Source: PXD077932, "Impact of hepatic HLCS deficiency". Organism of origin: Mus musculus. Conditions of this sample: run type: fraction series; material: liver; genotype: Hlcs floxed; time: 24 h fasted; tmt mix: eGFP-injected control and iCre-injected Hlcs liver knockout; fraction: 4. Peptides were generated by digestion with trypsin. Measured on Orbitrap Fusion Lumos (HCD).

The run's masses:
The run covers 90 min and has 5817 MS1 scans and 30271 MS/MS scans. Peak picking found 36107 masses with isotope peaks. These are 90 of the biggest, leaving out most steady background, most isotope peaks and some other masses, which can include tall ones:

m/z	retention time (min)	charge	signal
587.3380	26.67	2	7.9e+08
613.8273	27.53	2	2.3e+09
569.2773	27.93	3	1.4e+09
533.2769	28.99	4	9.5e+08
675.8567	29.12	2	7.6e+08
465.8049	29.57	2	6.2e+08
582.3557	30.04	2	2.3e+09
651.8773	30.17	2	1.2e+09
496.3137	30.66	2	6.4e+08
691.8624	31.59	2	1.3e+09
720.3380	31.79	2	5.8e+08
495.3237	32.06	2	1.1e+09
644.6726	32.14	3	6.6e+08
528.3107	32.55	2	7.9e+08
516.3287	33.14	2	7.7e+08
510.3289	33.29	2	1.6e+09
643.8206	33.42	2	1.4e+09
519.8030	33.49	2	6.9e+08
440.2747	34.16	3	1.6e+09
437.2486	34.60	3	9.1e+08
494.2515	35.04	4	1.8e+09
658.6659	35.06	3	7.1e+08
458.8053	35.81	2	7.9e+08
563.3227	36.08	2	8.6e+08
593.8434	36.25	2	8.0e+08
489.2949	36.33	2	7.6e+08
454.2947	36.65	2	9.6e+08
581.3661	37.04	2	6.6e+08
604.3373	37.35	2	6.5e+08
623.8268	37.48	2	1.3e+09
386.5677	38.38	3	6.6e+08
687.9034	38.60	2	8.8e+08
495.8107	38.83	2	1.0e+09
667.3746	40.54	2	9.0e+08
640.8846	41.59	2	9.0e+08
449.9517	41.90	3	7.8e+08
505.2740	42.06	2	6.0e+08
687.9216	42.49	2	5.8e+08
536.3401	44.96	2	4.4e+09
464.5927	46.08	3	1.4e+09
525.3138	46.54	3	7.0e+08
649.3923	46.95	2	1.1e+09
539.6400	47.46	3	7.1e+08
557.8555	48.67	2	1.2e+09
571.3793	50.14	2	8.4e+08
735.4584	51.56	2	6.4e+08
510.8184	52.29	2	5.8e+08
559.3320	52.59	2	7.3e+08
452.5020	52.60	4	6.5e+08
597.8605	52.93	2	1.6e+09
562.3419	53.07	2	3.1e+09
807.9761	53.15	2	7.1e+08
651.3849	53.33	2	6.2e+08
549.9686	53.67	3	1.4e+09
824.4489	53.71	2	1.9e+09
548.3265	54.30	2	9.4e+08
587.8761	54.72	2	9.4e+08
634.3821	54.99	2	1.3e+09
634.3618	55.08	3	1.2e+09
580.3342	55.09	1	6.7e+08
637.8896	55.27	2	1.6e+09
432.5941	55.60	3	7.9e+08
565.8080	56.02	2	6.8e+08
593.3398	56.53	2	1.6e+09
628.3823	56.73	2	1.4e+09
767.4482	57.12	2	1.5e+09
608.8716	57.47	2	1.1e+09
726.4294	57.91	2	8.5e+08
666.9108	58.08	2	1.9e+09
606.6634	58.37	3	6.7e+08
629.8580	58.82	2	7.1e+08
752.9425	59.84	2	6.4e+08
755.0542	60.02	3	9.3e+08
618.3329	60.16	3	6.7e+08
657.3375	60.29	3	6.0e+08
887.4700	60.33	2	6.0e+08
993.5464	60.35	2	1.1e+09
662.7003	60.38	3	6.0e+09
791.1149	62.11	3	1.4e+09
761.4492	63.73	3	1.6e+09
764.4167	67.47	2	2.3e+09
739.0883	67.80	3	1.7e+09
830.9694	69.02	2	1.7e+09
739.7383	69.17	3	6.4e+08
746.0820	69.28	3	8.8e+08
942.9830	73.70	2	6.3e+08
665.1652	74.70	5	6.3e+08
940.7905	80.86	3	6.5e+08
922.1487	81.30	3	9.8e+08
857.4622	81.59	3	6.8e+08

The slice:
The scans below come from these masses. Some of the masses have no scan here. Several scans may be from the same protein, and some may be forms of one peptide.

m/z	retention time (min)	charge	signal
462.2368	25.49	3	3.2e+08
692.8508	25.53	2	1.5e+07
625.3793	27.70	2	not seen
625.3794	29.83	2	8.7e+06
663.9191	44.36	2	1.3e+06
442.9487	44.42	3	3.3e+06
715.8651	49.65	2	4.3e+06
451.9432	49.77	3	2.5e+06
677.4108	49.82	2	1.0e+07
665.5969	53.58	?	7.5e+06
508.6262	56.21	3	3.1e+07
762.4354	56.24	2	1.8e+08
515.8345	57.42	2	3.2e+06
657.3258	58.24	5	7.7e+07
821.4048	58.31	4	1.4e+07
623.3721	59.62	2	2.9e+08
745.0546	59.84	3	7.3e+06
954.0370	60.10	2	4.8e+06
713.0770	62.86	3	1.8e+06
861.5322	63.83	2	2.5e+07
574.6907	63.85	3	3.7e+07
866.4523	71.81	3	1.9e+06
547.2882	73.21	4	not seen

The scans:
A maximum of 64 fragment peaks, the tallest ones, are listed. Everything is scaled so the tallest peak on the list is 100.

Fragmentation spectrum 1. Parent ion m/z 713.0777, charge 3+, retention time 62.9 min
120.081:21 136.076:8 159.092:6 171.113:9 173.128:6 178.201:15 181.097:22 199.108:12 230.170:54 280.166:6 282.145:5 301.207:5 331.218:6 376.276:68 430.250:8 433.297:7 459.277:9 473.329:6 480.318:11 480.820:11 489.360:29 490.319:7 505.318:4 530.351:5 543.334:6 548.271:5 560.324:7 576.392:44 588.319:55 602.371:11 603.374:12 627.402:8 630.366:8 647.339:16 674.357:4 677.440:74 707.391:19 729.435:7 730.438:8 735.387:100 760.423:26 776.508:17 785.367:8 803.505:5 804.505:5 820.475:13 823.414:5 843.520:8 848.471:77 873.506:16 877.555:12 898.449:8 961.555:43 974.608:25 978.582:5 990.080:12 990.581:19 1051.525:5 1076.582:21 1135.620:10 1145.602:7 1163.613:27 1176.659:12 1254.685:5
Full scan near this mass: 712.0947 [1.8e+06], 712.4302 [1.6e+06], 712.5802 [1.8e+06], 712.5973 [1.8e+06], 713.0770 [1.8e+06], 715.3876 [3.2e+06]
Plausible peptides:
1. [TMT6plex]-TQEFILN[Deamidated]SPTVTSIK[TMT6plex], 0.99
Source protein: Peroxisomal acyl-coenzyme A oxidase 1 (Acox1, Q9R0H0)
Peaks accounted for:
Imm-F: 120.081
PT-CO internal: 171.113
PT-H2O internal: 181.097
PT internal: 199.108
cleaved tag: 230.170
b1+: 331.218
y1+: 376.276
b2+: 459.277
y2+: 489.360
a3+: 560.324
y3+: 576.392
b3+: 588.319
y4+: 677.440
a4+: 707.391
b4+: 735.387
y5+: 776.508
a5+: 820.475
b5+: 848.471
y6+: 877.555
b6+: 961.555
y7+: 974.608
b7+: 1076.582
a8+: 1135.620
b8-H2O+: 1145.602
b8+: 1163.613
y9+: 1176.659

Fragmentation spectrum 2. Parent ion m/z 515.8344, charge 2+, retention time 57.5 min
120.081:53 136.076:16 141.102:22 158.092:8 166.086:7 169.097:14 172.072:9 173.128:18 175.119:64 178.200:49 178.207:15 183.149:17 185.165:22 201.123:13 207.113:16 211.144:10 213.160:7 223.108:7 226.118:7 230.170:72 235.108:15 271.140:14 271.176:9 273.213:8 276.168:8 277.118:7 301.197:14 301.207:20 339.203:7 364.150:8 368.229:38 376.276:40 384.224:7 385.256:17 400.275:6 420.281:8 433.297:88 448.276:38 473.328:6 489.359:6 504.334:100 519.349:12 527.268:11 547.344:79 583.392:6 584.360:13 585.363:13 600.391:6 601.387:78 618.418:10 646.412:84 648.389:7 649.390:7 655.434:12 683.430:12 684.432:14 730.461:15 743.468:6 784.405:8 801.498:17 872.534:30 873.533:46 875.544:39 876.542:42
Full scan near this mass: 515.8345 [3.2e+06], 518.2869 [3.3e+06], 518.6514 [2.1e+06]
Plausible peptides:
1. [TMT6plex]-AFVVPIR, 0.98
Source protein: Peroxisomal acyl-coenzyme A oxidase 1 (Acox1, Q9R0H0)
Peaks accounted for:
Imm-F: 120.081
y1-NH3+: 158.092
y1+: 175.119
cleaved tag: 230.170
y2-NH3+: 271.176
a1+: 273.213
b1+: 301.207
y3-NH3+: 368.229
y3+: 385.256
a2+: 420.281
b2+: 448.276
a3+: 519.349
b3+: 547.344
y5+: 583.392
a4+: 618.418
b4+: 646.412
y6+: 730.461
b5+: 743.468

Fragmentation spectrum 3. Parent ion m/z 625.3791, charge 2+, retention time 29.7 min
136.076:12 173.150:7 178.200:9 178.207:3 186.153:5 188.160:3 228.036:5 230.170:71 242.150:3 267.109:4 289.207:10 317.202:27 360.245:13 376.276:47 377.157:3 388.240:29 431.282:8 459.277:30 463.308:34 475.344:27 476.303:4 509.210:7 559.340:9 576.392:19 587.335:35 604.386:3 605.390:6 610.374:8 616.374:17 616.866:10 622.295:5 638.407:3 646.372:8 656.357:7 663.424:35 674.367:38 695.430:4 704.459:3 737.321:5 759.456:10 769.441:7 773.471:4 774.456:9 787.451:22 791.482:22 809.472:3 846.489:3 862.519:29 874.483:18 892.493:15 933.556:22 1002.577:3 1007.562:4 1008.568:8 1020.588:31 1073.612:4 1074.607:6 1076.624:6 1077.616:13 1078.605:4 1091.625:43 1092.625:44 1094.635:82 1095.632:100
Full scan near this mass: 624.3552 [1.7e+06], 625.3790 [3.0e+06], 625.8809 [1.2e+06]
Plausible peptides:
1. [TMT6plex]-SAAQSLSK[TMT6plex], 0.99
Source protein: Peroxisomal acyl-coenzyme A oxidase 1 (Acox1, Q9R0H0)
Peaks accounted for:
cleaved tag: 230.170
a1+: 289.207
b1+: 317.202
a2+: 360.245
y1+: 376.276
b2+: 388.240
a3+: 431.282
b3+: 459.277
y2+: 463.308
a4+: 559.340
y3+: 576.392
b4+: 587.335
precursor-H2O++: 616.374
precursor-NH3++: 616.866
a5+: 646.372
b5-H2O+: 656.357
y4+: 663.424
b5+: 674.367
a6+: 759.456
b6-H2O+: 769.441
y5-H2O+: 773.471
y5-NH3+: 774.456
b6+: 787.451
y5+: 791.482
a7+: 846.489
y6+: 862.519
b7+: 874.483
y7+: 933.556

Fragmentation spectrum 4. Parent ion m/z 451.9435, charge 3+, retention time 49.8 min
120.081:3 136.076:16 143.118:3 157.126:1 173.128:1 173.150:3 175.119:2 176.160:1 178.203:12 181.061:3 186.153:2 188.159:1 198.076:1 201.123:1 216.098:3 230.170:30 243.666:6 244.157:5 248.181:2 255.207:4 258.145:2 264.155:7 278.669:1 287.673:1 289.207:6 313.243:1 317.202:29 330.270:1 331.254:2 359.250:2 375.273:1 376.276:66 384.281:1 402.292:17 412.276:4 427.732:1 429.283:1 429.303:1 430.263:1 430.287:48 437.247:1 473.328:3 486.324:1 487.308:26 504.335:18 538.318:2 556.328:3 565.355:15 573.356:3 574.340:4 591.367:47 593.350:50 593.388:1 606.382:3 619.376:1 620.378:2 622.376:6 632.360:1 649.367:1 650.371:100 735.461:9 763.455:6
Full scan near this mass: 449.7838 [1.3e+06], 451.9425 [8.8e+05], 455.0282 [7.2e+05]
Plausible peptides:
1. [TMT6plex]-SLYGISQK[TMT6plex], 0.99
Source protein: Peroxisomal acyl-coenzyme A oxidase 1 (Acox1, Q9R0H0)
Peaks accounted for:
Imm-Y: 136.076
IS-CO internal: 173.128
IS internal: 201.123
SQ internal: 216.098
cleaved tag: 230.170
y2-NH3++: 244.157
GIS internal: 258.145
y3-NH3++: 287.673
a1+: 289.207
b1+: 317.202
y1-NH3+: 359.250
y1+: 376.276
a2+: 402.292
b2-H2O+: 412.276
b2+: 430.287
y2-H2O+: 486.324
y2-NH3+: 487.308
y2+: 504.335
a3+: 565.355
y3-H2O+: 573.356
y3-NH3+: 574.340
y3+: 591.367
b3+: 593.350
a4+: 622.376
b4-H2O+: 632.360
b4+: 650.371
a5+: 735.461
b5+: 763.455

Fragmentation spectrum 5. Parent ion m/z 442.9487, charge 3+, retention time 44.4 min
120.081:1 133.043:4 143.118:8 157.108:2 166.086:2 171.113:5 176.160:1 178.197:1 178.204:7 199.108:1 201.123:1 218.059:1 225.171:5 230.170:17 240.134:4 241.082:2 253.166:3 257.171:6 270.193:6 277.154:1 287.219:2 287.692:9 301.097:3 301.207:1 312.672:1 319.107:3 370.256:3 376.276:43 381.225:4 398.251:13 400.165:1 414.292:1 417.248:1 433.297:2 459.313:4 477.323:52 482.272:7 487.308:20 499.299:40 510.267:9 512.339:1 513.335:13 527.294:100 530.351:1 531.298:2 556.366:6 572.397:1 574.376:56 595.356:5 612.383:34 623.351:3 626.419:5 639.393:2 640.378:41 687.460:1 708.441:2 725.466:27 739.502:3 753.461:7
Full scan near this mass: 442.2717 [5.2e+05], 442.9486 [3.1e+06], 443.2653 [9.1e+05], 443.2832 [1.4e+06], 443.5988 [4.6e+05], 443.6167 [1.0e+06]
Plausible peptides:
1. RLQELLPTK[TMT6plex], 0.99
Source protein: Vitamin K-dependent gamma-carboxylase (Ggcx, Q9QYC7)
Peaks accounted for:
PT-CO internal: 171.113
PT internal: 199.108
cleaved tag: 230.170
b2-NH3+: 253.166
b2+: 270.193
y3++: 287.692
a3+: 370.256
y1+: 376.276
b3-NH3+: 381.225
b3+: 398.251
b7-NH3++: 417.248
y2-H2O+: 459.313
y2+: 477.323
a4+: 499.299
b4-NH3+: 510.267
b4+: 527.294
y3-H2O+: 556.366
y3+: 574.376
a5+: 612.383
b5-NH3+: 623.351
b5+: 640.378
y4+: 687.460
a6+: 725.466
b6+: 753.461

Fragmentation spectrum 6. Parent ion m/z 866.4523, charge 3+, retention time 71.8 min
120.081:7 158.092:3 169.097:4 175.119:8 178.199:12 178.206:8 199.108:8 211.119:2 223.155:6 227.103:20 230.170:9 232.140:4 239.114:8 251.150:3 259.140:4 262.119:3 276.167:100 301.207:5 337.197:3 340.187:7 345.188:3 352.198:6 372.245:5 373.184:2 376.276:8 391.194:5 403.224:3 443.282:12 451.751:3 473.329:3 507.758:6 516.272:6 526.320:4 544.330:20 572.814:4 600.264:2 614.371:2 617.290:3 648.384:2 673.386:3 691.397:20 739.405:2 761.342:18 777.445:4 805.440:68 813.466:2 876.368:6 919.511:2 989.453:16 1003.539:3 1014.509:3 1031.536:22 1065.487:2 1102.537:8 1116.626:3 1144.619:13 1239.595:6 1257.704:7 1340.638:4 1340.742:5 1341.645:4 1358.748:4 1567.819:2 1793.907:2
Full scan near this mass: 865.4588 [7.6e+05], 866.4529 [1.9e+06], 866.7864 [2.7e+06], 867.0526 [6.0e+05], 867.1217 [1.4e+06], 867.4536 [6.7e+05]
Plausible peptides:
1. [TMT6plex]-AAATFNPELITHILDGSPEN[Deamidated]TR, 0.99
Source protein: Peroxisomal acyl-coenzyme A oxidase 1 (Acox1, Q9R0H0)
Peaks accounted for:
Imm-F: 120.081
y1-NH3+: 158.092
y1+: 175.119
PE-CO internal: 199.108
TH-CO internal: 211.119
HI-CO internal: 223.155
PE internal: 227.103
cleaved tag: 230.170
TH internal: 239.114
HI internal: 251.150
y2-NH3+: 259.140
FN internal: 262.119
y2+: 276.167
b1+: 301.207
PEL internal: 340.187
ITH internal: 352.198
b2+: 372.245
y3-H2O+: 373.184
y3+: 391.194
b3+: 443.282
b4-H2O+: 526.320
b4+: 544.330
y5-NH3+: 600.264
y5+: 617.290
b5-H2O+: 673.386
b5+: 691.397
b12-H2O++: 739.405
y7+: 761.342
a6+: 777.445
b6+: 805.440
y8+: 876.368
y9+: 989.453
a8+: 1003.539
b8-NH3+: 1014.509
b8+: 1031.536
y10+: 1102.537
a9+: 1116.626
b9+: 1144.619
y11+: 1239.595
b10+: 1257.704
y12+: 1340.638
b11-H2O+: 1340.742
y12+ M+1: 1341.645
b11+: 1358.748

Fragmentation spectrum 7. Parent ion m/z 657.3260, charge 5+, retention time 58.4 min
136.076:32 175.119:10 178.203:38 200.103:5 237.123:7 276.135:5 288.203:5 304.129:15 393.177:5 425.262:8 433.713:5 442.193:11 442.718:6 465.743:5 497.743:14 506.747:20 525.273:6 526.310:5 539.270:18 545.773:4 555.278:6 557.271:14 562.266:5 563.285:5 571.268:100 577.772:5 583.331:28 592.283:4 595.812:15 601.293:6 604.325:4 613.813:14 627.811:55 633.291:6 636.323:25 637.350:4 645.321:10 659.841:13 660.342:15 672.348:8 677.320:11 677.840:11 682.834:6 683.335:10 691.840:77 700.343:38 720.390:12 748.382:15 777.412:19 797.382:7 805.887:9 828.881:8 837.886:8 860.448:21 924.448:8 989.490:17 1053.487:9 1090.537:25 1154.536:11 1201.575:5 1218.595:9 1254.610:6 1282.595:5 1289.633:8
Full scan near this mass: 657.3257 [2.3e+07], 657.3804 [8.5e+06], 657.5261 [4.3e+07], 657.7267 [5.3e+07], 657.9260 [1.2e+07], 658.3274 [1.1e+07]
Plausible peptides:
1. [TMT6plex]-WM[Oxidation]HPSQELQIIGTYAQTEM[Oxidation]GHGTHLR, 0.99
Source protein: Peroxisomal acyl-coenzyme A oxidase 1 (Acox1, Q9R0H0)
Peaks accounted for:
Imm-Y: 136.076
y1+: 175.119
AQ internal: 200.103
y2+: 288.203
GTYA internal: 393.177
y3+: 425.262
b5-H2O++: 433.713
PSQE internal: 442.193
b5++: 442.718
b6-H2O++: 497.743
b6++: 506.747
y4+: 526.310
y10-CH4SO++: 545.773
PSQEL internal: 555.278
b7-H2O++: 562.266
b2+: 563.285
b7++: 571.268
y10++: 577.772
y5+: 583.331
b8++: 627.811
y11-NH3++: 633.291
y12-CH4SO++: 645.321
a3+: 672.348
y12++: 677.320
b9-H2O++: 682.834
PSQELQ internal: 683.335
b9++: 691.840
b3+: 700.343
y6+: 720.390
b10++: 748.382
y7+: 777.412
y15-CH4SO++: 805.887
y15-H2O++: 828.881
y15++: 837.886
y8-CH4SO+: 860.448
y8+: 924.448
y9-CH4SO+: 989.490
y9+: 1053.487
y10-CH4SO+: 1090.537
y10+: 1154.536
y11-CH4SO+: 1218.595
b8+: 1254.610
y11+: 1282.595
y12-CH4SO+: 1289.633

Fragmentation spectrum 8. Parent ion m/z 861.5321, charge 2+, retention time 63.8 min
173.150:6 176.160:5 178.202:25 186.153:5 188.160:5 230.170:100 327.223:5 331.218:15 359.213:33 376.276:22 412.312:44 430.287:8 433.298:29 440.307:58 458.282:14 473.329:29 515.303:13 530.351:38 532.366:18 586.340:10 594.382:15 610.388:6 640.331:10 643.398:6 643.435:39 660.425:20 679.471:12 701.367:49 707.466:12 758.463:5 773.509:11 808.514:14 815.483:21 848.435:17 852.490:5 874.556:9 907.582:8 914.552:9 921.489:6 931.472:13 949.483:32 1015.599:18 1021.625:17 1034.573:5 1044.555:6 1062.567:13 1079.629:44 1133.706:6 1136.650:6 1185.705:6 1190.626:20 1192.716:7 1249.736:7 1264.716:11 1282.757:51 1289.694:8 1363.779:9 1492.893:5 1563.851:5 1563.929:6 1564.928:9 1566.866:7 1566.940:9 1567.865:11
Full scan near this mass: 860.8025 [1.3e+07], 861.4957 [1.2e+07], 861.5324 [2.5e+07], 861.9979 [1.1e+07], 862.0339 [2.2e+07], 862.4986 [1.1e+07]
Plausible peptides:
1. [TMT6plex]-PLPGITVGDIGPK[TMT6plex], 0.99
Source protein: Peroxisomal acyl-coenzyme A oxidase 1 (Acox1, Q9R0H0) (or a close relative)
Peaks accounted for:
cleaved tag: 230.170
b1+: 327.223
y1+: 376.276
a2+: 412.312
b2+: 440.307
y2+: 473.329
y3+: 530.351
b4+: 594.382
y4+: 643.435
a5+: 679.471
b5+: 707.466
y5+: 758.463
b6+: 808.514
y6+: 815.483
b7+: 907.582
y7+: 914.552
y8+: 1015.599
b9+: 1079.629
y10+: 1185.705
b10+: 1192.716
b11+: 1249.736
y11+: 1282.757

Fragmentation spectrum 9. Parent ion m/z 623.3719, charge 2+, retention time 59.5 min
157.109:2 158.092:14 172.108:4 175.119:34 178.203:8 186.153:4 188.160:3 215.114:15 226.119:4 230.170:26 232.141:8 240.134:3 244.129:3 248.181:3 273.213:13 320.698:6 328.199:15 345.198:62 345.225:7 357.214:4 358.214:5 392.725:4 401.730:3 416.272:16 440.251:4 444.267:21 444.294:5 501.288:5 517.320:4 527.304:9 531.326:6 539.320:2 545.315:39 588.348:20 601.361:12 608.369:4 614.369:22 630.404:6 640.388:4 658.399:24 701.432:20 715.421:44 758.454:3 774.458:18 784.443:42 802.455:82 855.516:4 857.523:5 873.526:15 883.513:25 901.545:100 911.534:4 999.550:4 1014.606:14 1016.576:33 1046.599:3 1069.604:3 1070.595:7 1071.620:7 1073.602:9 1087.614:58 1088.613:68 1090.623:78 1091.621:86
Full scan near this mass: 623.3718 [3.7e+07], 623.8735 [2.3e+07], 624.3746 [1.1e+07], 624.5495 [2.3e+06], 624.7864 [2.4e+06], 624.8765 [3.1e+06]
Plausible peptides:
1. [TMT6plex]-DVTLGSVLGR, 0.99
Source protein: Peroxisomal acyl-coenzyme A oxidase 1 (Acox1, Q9R0H0)
Peaks accounted for:
y1-H2O+: 157.109
y1-NH3+: 158.092
y1+: 175.119
y2-NH3+: 215.114
GSV-H2O internal: 226.119
cleaved tag: 230.170
y2+: 232.141
GSV internal: 244.129
y3-NH3+: 328.199
b1+: 345.198
y3+: 345.225
LGSV internal: 357.214
a2+: 416.272
b2+: 444.267
y4+: 444.294
a3+: 517.320
b3-H2O+: 527.304
y5+: 531.326
b3+: 545.315
y6+: 588.348
precursor-H2O++: 614.369
a4+: 630.404
b4-H2O+: 640.388
b4+: 658.399
y7+: 701.432
b5+: 715.421
a6+: 774.458
b6-H2O+: 784.443
b6+: 802.455
b7-H2O+: 883.513
y9+: 901.545
b8+: 1014.606
b9+: 1071.620

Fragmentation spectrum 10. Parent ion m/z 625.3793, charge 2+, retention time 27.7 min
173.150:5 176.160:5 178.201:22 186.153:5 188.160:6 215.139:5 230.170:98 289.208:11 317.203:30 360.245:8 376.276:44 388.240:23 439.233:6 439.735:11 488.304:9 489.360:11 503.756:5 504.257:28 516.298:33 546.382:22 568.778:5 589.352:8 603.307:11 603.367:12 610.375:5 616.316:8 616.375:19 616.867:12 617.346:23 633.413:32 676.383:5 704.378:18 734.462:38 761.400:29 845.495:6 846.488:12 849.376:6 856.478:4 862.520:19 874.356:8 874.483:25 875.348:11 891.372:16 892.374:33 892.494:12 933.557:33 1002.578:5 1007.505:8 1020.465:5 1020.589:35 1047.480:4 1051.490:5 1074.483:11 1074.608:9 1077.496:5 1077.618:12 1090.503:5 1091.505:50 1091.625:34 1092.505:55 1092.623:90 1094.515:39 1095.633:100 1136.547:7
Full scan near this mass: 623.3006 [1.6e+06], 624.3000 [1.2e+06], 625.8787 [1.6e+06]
Plausible peptides:
1. [TMT6plex]-SAQTSGLK[TMT6plex], 0.99
Source protein: Vitamin K-dependent gamma-carboxylase (Ggcx, Q9QYC7)
Peaks accounted for:
cleaved tag: 230.170
a1+: 289.208
b1+: 317.203
a2+: 360.245
y1+: 376.276
b2+: 388.240
a3+: 488.304
y2+: 489.360
b3+: 516.298
y3+: 546.382
a4+: 589.352
precursor-H2O++: 616.375
precursor-NH3++: 616.867
b4+: 617.346
y4+: 633.413
a5+: 676.383
b5+: 704.378
y5+: 734.462
b6+: 761.400
y6-NH3+: 845.495
a7+: 846.488
b7-H2O+: 856.478
y6+: 862.520
b7+: 874.483
y7+: 933.557

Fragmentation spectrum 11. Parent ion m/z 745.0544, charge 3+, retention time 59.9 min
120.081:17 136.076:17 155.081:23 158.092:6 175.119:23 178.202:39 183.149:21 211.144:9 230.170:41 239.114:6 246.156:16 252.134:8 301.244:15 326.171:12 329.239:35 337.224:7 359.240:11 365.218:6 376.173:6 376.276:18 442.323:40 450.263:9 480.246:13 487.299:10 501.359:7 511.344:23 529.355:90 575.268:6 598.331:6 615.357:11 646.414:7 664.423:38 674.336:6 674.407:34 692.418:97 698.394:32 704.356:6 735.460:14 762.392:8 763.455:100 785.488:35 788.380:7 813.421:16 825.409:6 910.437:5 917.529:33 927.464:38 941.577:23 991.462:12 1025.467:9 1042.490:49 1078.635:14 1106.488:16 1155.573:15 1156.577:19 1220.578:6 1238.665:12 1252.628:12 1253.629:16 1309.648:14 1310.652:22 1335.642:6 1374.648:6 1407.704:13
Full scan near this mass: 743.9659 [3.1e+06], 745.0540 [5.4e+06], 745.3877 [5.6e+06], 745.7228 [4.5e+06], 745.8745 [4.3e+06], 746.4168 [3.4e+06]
Plausible peptides:
1. [TMT6plex]-VLSYAPGPLDNDM[Oxidation]QQLAR, 0.99
Source protein: Sepiapterin reductase (Spr, Q64105)
Peaks accounted for:
Imm-Y: 136.076
PG internal: 155.081
y1-NH3+: 158.092
y1+: 175.119
PL-CO internal: 183.149
PL internal: 211.144
cleaved tag: 230.170
y2+: 246.156
PGP internal: 252.134
a1+: 301.244
PLD internal: 326.171
b1+: 329.239
y3+: 359.240
PGPL internal: 365.218
b2+: 442.323
PGPLD internal: 480.246
y4+: 487.299
a3+: 501.359
b3-H2O+: 511.344
b3+: 529.355
y5-NH3+: 598.331
y5+: 615.357
a4+: 664.423
b4-H2O+: 674.407
b4+: 692.418
y6-CH4SO+: 698.394
a5+: 735.460
y6+: 762.392
b5+: 763.455
y7-CH4SO+: 813.421
b7+: 917.529
y8-CH4SO+: 927.464
y8+: 991.462
y9-CH4SO+: 1042.490
y9+: 1106.488
y10-CH4SO+: 1155.573
y10-CH4SO+ M+1: 1156.577
y11-CH4SO+: 1252.628
y11-CH4SO+ M+1: 1253.629
y12-CH4SO+: 1309.648

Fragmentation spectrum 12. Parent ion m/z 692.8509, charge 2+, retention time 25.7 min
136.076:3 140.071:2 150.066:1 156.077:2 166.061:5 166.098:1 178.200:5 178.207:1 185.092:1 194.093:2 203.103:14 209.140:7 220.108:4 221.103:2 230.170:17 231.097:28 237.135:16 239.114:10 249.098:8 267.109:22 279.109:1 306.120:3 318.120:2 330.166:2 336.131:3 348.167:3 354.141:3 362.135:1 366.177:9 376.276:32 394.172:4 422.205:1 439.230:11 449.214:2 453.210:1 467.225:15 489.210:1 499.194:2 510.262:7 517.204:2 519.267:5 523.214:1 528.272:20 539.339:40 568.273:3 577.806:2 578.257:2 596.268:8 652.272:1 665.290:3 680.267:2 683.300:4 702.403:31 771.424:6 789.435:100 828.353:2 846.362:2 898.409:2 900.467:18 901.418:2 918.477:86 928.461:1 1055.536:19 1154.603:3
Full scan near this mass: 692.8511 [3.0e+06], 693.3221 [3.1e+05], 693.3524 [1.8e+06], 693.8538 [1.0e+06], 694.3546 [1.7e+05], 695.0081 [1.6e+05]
Plausible peptides:
1. TEVHESYYK[TMT6plex], 0.99
Source protein: Peroxisomal acyl-coenzyme A oxidase 1 (Acox1, Q9R0H0)
Peaks accounted for:
Imm-Y: 136.076
a2+: 203.103
VH-CO internal: 209.140
cleaved tag: 230.170
b2+: 231.097
VH internal: 237.135
HE-CO internal: 239.114
HE-H2O internal: 249.098
HE internal: 267.109
b3+: 330.166
HES-H2O internal: 336.131
EVH-H2O internal: 348.167
HES internal: 354.141
EVH internal: 366.177
y1+: 376.276
a4+: 439.230
b4-H2O+: 449.214
VHES internal: 453.210
b4+: 467.225
HESY internal: 517.204
y6-H2O++: 519.267
y6++: 528.272
y2+: 539.339
a5+: 568.273
y7++: 577.806
b5-H2O+: 578.257
b5+: 596.268
b6-H2O+: 665.290
b6+: 683.300
y3+: 702.403
y4-H2O+: 771.424
y4+: 789.435
b7-H2O+: 828.353
b7+: 846.362
y5-H2O+: 900.467
y5+: 918.477
y6+: 1055.536
y7+: 1154.603

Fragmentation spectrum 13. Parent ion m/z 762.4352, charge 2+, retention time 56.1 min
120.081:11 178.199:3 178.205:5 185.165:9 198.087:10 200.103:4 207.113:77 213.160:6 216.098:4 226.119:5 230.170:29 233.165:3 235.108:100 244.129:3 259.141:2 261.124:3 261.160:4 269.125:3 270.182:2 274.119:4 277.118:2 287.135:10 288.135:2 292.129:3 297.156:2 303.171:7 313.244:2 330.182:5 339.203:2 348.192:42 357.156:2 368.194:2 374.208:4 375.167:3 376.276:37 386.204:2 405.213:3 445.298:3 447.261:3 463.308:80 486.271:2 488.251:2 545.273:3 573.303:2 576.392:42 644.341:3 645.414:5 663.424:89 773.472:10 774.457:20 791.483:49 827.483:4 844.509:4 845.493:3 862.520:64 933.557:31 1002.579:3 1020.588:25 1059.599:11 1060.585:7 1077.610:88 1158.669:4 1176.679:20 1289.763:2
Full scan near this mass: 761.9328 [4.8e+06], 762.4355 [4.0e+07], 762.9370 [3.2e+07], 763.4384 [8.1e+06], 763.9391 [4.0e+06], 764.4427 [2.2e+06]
Relative to scan 3, this peptide measures about 274.11 Da heavier. The peaks in common include scan 3's y1+, y2+, y3+, y4+, y5+, y6+ and y7+.
Plausible peptides:
1. SFLVGSAAQSLSK[TMT6plex], 0.99
Source protein: Peroxisomal acyl-coenzyme A oxidase 1 (Acox1, Q9R0H0)
Peaks accounted for:
Imm-F: 120.081
LV-CO internal: 185.165
QS-H2O internal: 198.087
AQ internal: 200.103
a2+: 207.113
LV internal: 213.160
QS internal: 216.098
VGS-H2O internal: 226.119
cleaved tag: 230.170
FL-CO internal: 233.165
b2+: 235.108
VGS internal: 244.129
FL internal: 261.160
AQS-H2O internal: 269.125
LVG internal: 270.182
AQS internal: 287.135
b3-H2O+: 330.182
b3+: 348.192
y1+: 376.276
y2-H2O+: 445.298
b4+: 447.261
y2+: 463.308
b5-H2O+: 486.271
b6-H2O+: 573.303
y3+: 576.392
b7-H2O+: 644.341
y4-H2O+: 645.414
y4+: 663.424
y5-H2O+: 773.472
y5-NH3+: 774.457
y5+: 791.483
y6-H2O+: 844.509
y6-NH3+: 845.493
y6+: 862.520
y7+: 933.557
y8-H2O+: 1002.579
y8+: 1020.588
y9-H2O+: 1059.599
y9-NH3+: 1060.585
y9+: 1077.610
y10-H2O+: 1158.669
y10+: 1176.679
y11+: 1289.763

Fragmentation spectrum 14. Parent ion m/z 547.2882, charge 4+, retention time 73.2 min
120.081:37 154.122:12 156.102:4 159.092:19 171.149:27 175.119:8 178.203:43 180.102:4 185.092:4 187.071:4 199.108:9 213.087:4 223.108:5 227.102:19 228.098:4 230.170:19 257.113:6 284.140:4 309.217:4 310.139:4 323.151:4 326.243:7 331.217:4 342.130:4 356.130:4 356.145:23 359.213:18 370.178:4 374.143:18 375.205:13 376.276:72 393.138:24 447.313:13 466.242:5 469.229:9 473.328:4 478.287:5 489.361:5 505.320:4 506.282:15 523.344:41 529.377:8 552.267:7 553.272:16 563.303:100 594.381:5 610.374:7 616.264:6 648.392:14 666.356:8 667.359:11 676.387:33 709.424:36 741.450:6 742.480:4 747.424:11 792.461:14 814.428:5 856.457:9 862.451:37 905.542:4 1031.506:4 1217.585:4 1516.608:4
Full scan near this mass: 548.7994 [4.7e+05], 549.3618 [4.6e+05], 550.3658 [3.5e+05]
Plausible peptides:
1. [TMT6plex]-EFGIADPEEIM[Oxidation]WFK[TMT6plex], 0.99
Source protein: Peroxisomal acyl-coenzyme A oxidase 1 (Acox1, Q9R0H0)
Peaks accounted for:
Imm-F: 120.081
Imm-W: 159.092
DP-CO internal: 185.092
AD internal: 187.071
PE-CO internal: 199.108
DP internal: 213.087
PE internal: 227.102
cleaved tag: 230.170
a1+: 331.217
DPE internal: 342.130
PEE internal: 356.145
b1+: 359.213
y1+: 376.276
PEEI internal: 469.229
a2+: 478.287
b2+: 506.282
y2+: 523.344
b3+: 563.303
PEEIM[Oxidation] internal: 616.264
a4+: 648.392
b4+: 676.387
y3+: 709.424
b5+: 747.424
y4-CH4SO+: 792.461
y4+: 856.457
b6+: 862.451
y5-CH4SO+: 905.542
b9+: 1217.585

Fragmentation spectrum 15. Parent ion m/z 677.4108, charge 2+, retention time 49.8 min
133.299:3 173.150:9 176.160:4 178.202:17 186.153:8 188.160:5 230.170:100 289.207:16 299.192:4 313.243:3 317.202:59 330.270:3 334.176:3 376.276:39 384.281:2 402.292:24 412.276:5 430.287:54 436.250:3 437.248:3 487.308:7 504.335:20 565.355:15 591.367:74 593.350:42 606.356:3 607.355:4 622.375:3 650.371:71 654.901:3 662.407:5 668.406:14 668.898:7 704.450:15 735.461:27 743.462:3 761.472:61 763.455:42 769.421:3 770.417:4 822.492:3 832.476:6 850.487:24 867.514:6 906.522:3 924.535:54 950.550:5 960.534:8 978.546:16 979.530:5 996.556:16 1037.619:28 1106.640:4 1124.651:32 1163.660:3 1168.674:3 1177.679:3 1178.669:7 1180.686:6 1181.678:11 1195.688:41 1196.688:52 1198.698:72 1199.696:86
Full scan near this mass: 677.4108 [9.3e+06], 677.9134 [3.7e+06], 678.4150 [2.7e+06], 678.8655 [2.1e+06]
Same neutral mass as scan 4, in a different charge state and at about the same time. Shared peaks include scan 4's b1+, b2+, b3+, b4+, b5+, y1+, y2+ and y3+.
Plausible peptides:
1. [TMT6plex]-SLYGISQK[TMT6plex], 0.99
Source protein: Peroxisomal acyl-coenzyme A oxidase 1 (Acox1, Q9R0H0)
Peaks accounted for:
cleaved tag: 230.170
a1+: 289.207
b1+: 317.202
LYG internal: 334.176
y1+: 376.276
a2+: 402.292
b2-H2O+: 412.276
b2+: 430.287
y2-NH3+: 487.308
y2+: 504.335
a3+: 565.355
y3+: 591.367
b3+: 593.350
a4+: 622.375
b4+: 650.371
precursor-H2O++: 668.406
precursor-NH3++: 668.898
y4+: 704.450
a5+: 735.461
y5-H2O+: 743.462
y5+: 761.472
b5+: 763.455
a6+: 822.492
b6-H2O+: 832.476
b6+: 850.487
y6-H2O+: 906.522
y6+: 924.535
a7+: 950.550
b7-H2O+: 960.534
b7+: 978.546
y7+: 1037.619

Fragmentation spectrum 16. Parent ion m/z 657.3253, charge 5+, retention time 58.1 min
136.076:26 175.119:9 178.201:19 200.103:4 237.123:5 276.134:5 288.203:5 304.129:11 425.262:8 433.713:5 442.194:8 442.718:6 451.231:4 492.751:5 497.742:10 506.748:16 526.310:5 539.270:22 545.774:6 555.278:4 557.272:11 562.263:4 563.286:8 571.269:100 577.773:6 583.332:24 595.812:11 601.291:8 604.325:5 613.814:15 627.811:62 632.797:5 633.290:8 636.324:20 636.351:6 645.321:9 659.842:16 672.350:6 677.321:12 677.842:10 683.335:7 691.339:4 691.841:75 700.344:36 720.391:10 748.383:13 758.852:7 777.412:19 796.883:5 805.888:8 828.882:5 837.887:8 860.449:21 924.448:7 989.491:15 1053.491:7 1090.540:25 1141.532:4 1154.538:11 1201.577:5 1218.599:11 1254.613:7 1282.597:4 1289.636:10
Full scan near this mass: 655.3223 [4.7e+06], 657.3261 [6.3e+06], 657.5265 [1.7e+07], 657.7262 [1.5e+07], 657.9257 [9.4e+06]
Same precursor as scan 7 and at about the same time. Recurring here: that scan's y7+, y8+, y9+, y10+, y10++, y11+, y12++ and y15++.
Plausible peptides:
1. [TMT6plex]-WM[Oxidation]HPSQELQIIGTYAQTEM[Oxidation]GHGTHLR, 0.99
Source protein: Peroxisomal acyl-coenzyme A oxidase 1 (Acox1, Q9R0H0)
Peaks accounted for:
Imm-Y: 136.076
y1+: 175.119
AQ internal: 200.103
y2+: 288.203
y3+: 425.262
b5-H2O++: 433.713
PSQE internal: 442.194
b5++: 442.718
b6-H2O++: 497.742
b6++: 506.748
y4+: 526.310
y10-CH4SO++: 545.774
PSQEL internal: 555.278
b7-H2O++: 562.263
b2+: 563.286
b7++: 571.269
y10++: 577.773
y5+: 583.332
b8++: 627.811
y11-H2O++: 632.797
y11-NH3++: 633.290
y12-CH4SO++: 645.321
a3+: 672.350
y12++: 677.321
PSQELQ internal: 683.335
b9++: 691.841
b3+: 700.344
y6+: 720.391
b10++: 748.383
y13++: 758.852
y7+: 777.412
y15-CH4SO++: 805.888
y15-H2O++: 828.882
y15++: 837.887
y8-CH4SO+: 860.449
y8+: 924.448
y9-CH4SO+: 989.491
y9+: 1053.491
y10-CH4SO+: 1090.540
b7+: 1141.532
y10+: 1154.538
y11-CH4SO+: 1218.599
b8+: 1254.613
y11+: 1282.597
y12-CH4SO+: 1289.636

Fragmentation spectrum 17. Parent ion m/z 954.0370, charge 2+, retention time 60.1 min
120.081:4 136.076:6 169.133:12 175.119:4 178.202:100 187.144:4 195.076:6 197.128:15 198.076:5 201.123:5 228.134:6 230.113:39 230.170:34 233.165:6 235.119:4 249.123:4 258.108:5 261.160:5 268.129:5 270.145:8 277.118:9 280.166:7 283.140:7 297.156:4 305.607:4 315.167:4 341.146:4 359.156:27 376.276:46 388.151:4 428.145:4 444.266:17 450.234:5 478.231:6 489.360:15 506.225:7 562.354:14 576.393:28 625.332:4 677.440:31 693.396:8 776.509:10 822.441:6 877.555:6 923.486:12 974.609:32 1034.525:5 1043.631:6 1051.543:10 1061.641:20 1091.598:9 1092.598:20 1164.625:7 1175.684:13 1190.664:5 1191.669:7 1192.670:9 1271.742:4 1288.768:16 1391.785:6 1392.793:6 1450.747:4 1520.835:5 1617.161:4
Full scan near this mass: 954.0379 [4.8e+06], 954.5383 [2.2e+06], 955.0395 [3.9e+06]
Relative to scan 1, this peptide measures about 230.15 Da lighter. Shared peaks include scan 1's y1+, y2+, y3+, y4+, y5+, y6+ and y7+.
Plausible peptides:
1. TQEFILNSPTVTSIK[TMT6plex], 0.99
Source protein: Peroxisomal acyl-coenzyme A oxidase 1 (Acox1, Q9R0H0)
Peaks accounted for:
Imm-F: 120.081
TV internal: 201.123
LN internal: 228.134
b2+: 230.113
cleaved tag: 230.170
FI-CO internal: 233.165
EF-CO internal: 249.123
QE internal: 258.108
FI internal: 261.160
EF internal: 277.118
LNS-H2O internal: 297.156
LNS internal: 315.167
b3-H2O+: 341.146
b3+: 359.156
y1+: 376.276
a4+: 478.231
y2+: 489.360
b4+: 506.225
y3+: 576.393
y4+: 677.440
y5+: 776.509
y6+: 877.555
y7+: 974.609
y8-H2O+: 1043.631
y8+: 1061.641
y9+: 1175.684
y10-NH3+: 1271.742
y10+: 1288.768

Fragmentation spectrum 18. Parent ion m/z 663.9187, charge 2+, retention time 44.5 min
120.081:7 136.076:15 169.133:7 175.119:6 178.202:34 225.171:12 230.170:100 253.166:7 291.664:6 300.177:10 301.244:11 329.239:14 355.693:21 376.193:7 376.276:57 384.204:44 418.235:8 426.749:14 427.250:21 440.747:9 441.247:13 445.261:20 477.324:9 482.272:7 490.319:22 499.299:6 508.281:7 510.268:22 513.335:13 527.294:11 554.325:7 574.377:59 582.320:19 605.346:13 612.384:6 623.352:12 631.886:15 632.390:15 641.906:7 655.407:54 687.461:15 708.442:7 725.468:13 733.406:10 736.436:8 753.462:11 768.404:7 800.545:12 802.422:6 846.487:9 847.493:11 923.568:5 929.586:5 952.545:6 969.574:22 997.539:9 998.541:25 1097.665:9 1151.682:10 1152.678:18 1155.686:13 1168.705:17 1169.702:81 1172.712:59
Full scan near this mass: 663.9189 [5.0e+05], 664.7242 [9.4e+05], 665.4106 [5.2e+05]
Same neutral mass as scan 5, in a different charge state and at about the same time. Shared peaks include scan 5's b4+, b6+, y1+, y2+, y3+ and y4+.
Plausible peptides:
1. RLQELLPTK[TMT6plex], 0.99
Source protein: Vitamin K-dependent gamma-carboxylase (Ggcx, Q9QYC7)
Peaks accounted for:
cleaved tag: 230.170
b2-NH3+: 253.166
y1+: 376.276
y2+: 477.324
a4+: 499.299
b4-NH3+: 510.268
b4+: 527.294
y3+: 574.377
b5-NH3+: 623.352
precursor-NH3++: 655.407
y4+: 687.461
a6+: 725.468
b6-NH3+: 736.436
b6+: 753.462
y5+: 800.545
y6+: 929.586

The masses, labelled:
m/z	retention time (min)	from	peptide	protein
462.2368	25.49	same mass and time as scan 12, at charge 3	TEVHESYYK[TMT6plex]	Acox1
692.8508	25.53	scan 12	TEVHESYYK[TMT6plex]	Acox1
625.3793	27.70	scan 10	[TMT6plex]-SAQTSGLK[TMT6plex]	Ggcx
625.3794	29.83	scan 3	[TMT6plex]-SAAQSLSK[TMT6plex]	Acox1
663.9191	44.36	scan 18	RLQELLPTK[TMT6plex]	Ggcx
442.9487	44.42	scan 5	RLQELLPTK[TMT6plex]	Ggcx
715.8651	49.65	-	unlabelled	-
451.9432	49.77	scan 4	[TMT6plex]-SLYGISQK[TMT6plex]	Acox1
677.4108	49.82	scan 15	[TMT6plex]-SLYGISQK[TMT6plex]	Acox1
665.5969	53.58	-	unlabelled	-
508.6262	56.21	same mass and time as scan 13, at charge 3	SFLVGSAAQSLSK[TMT6plex]	Acox1
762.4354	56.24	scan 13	SFLVGSAAQSLSK[TMT6plex]	Acox1
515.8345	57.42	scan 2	[TMT6plex]-AFVVPIR	Acox1
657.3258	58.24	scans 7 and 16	[TMT6plex]-WM[Oxidation]HPSQELQIIGTYAQTEM[Oxidation]GHGTHLR	Acox1
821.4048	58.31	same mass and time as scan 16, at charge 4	[TMT6plex]-WM[Oxidation]HPSQELQIIGTYAQTEM[Oxidation]GHGTHLR	Acox1
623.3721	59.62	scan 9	[TMT6plex]-DVTLGSVLGR	Acox1
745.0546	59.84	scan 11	[TMT6plex]-VLSYAPGPLDNDM[Oxidation]QQLAR	Spr
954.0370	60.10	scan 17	TQEFILNSPTVTSIK[TMT6plex]	Acox1
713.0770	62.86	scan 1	[TMT6plex]-TQEFILN[Deamidated]SPTVTSIK[TMT6plex]	Acox1
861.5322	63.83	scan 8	[TMT6plex]-PLPGITVGDIGPK[TMT6plex]	Acox1 (or a close relative)
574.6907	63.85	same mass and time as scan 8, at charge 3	[TMT6plex]-PLPGITVGDIGPK[TMT6plex]	Acox1 (or a close relative)
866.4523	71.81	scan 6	[TMT6plex]-AAATFNPELITHILDGSPEN[Deamidated]TR	Acox1
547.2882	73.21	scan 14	[TMT6plex]-EFGIADPEEIM[Oxidation]WFK[TMT6plex]	Acox1

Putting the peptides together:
- Scans 1, 2, 3, 4, 6, 7, 8, 9, 12, 13, 14, 15, 16 and 17: 11 peptides of Peroxisomal acyl-coenzyme A oxidase 1 (Acox1, Q9R0H0). These scans cover residues 10-31, 76-89, 123-148, 160-174, 204-210, 217-229, 283-295, 563-570, 614-623 and 644-652 of its 661 residues. 1 of the peptides could also come from a close relative.
- Scans 5, 10 and 18: 2 peptides of Vitamin K-dependent gamma-carboxylase (Ggcx, Q9QYC7). These scans cover residues 22-29 and 326-334 of its 757 residues.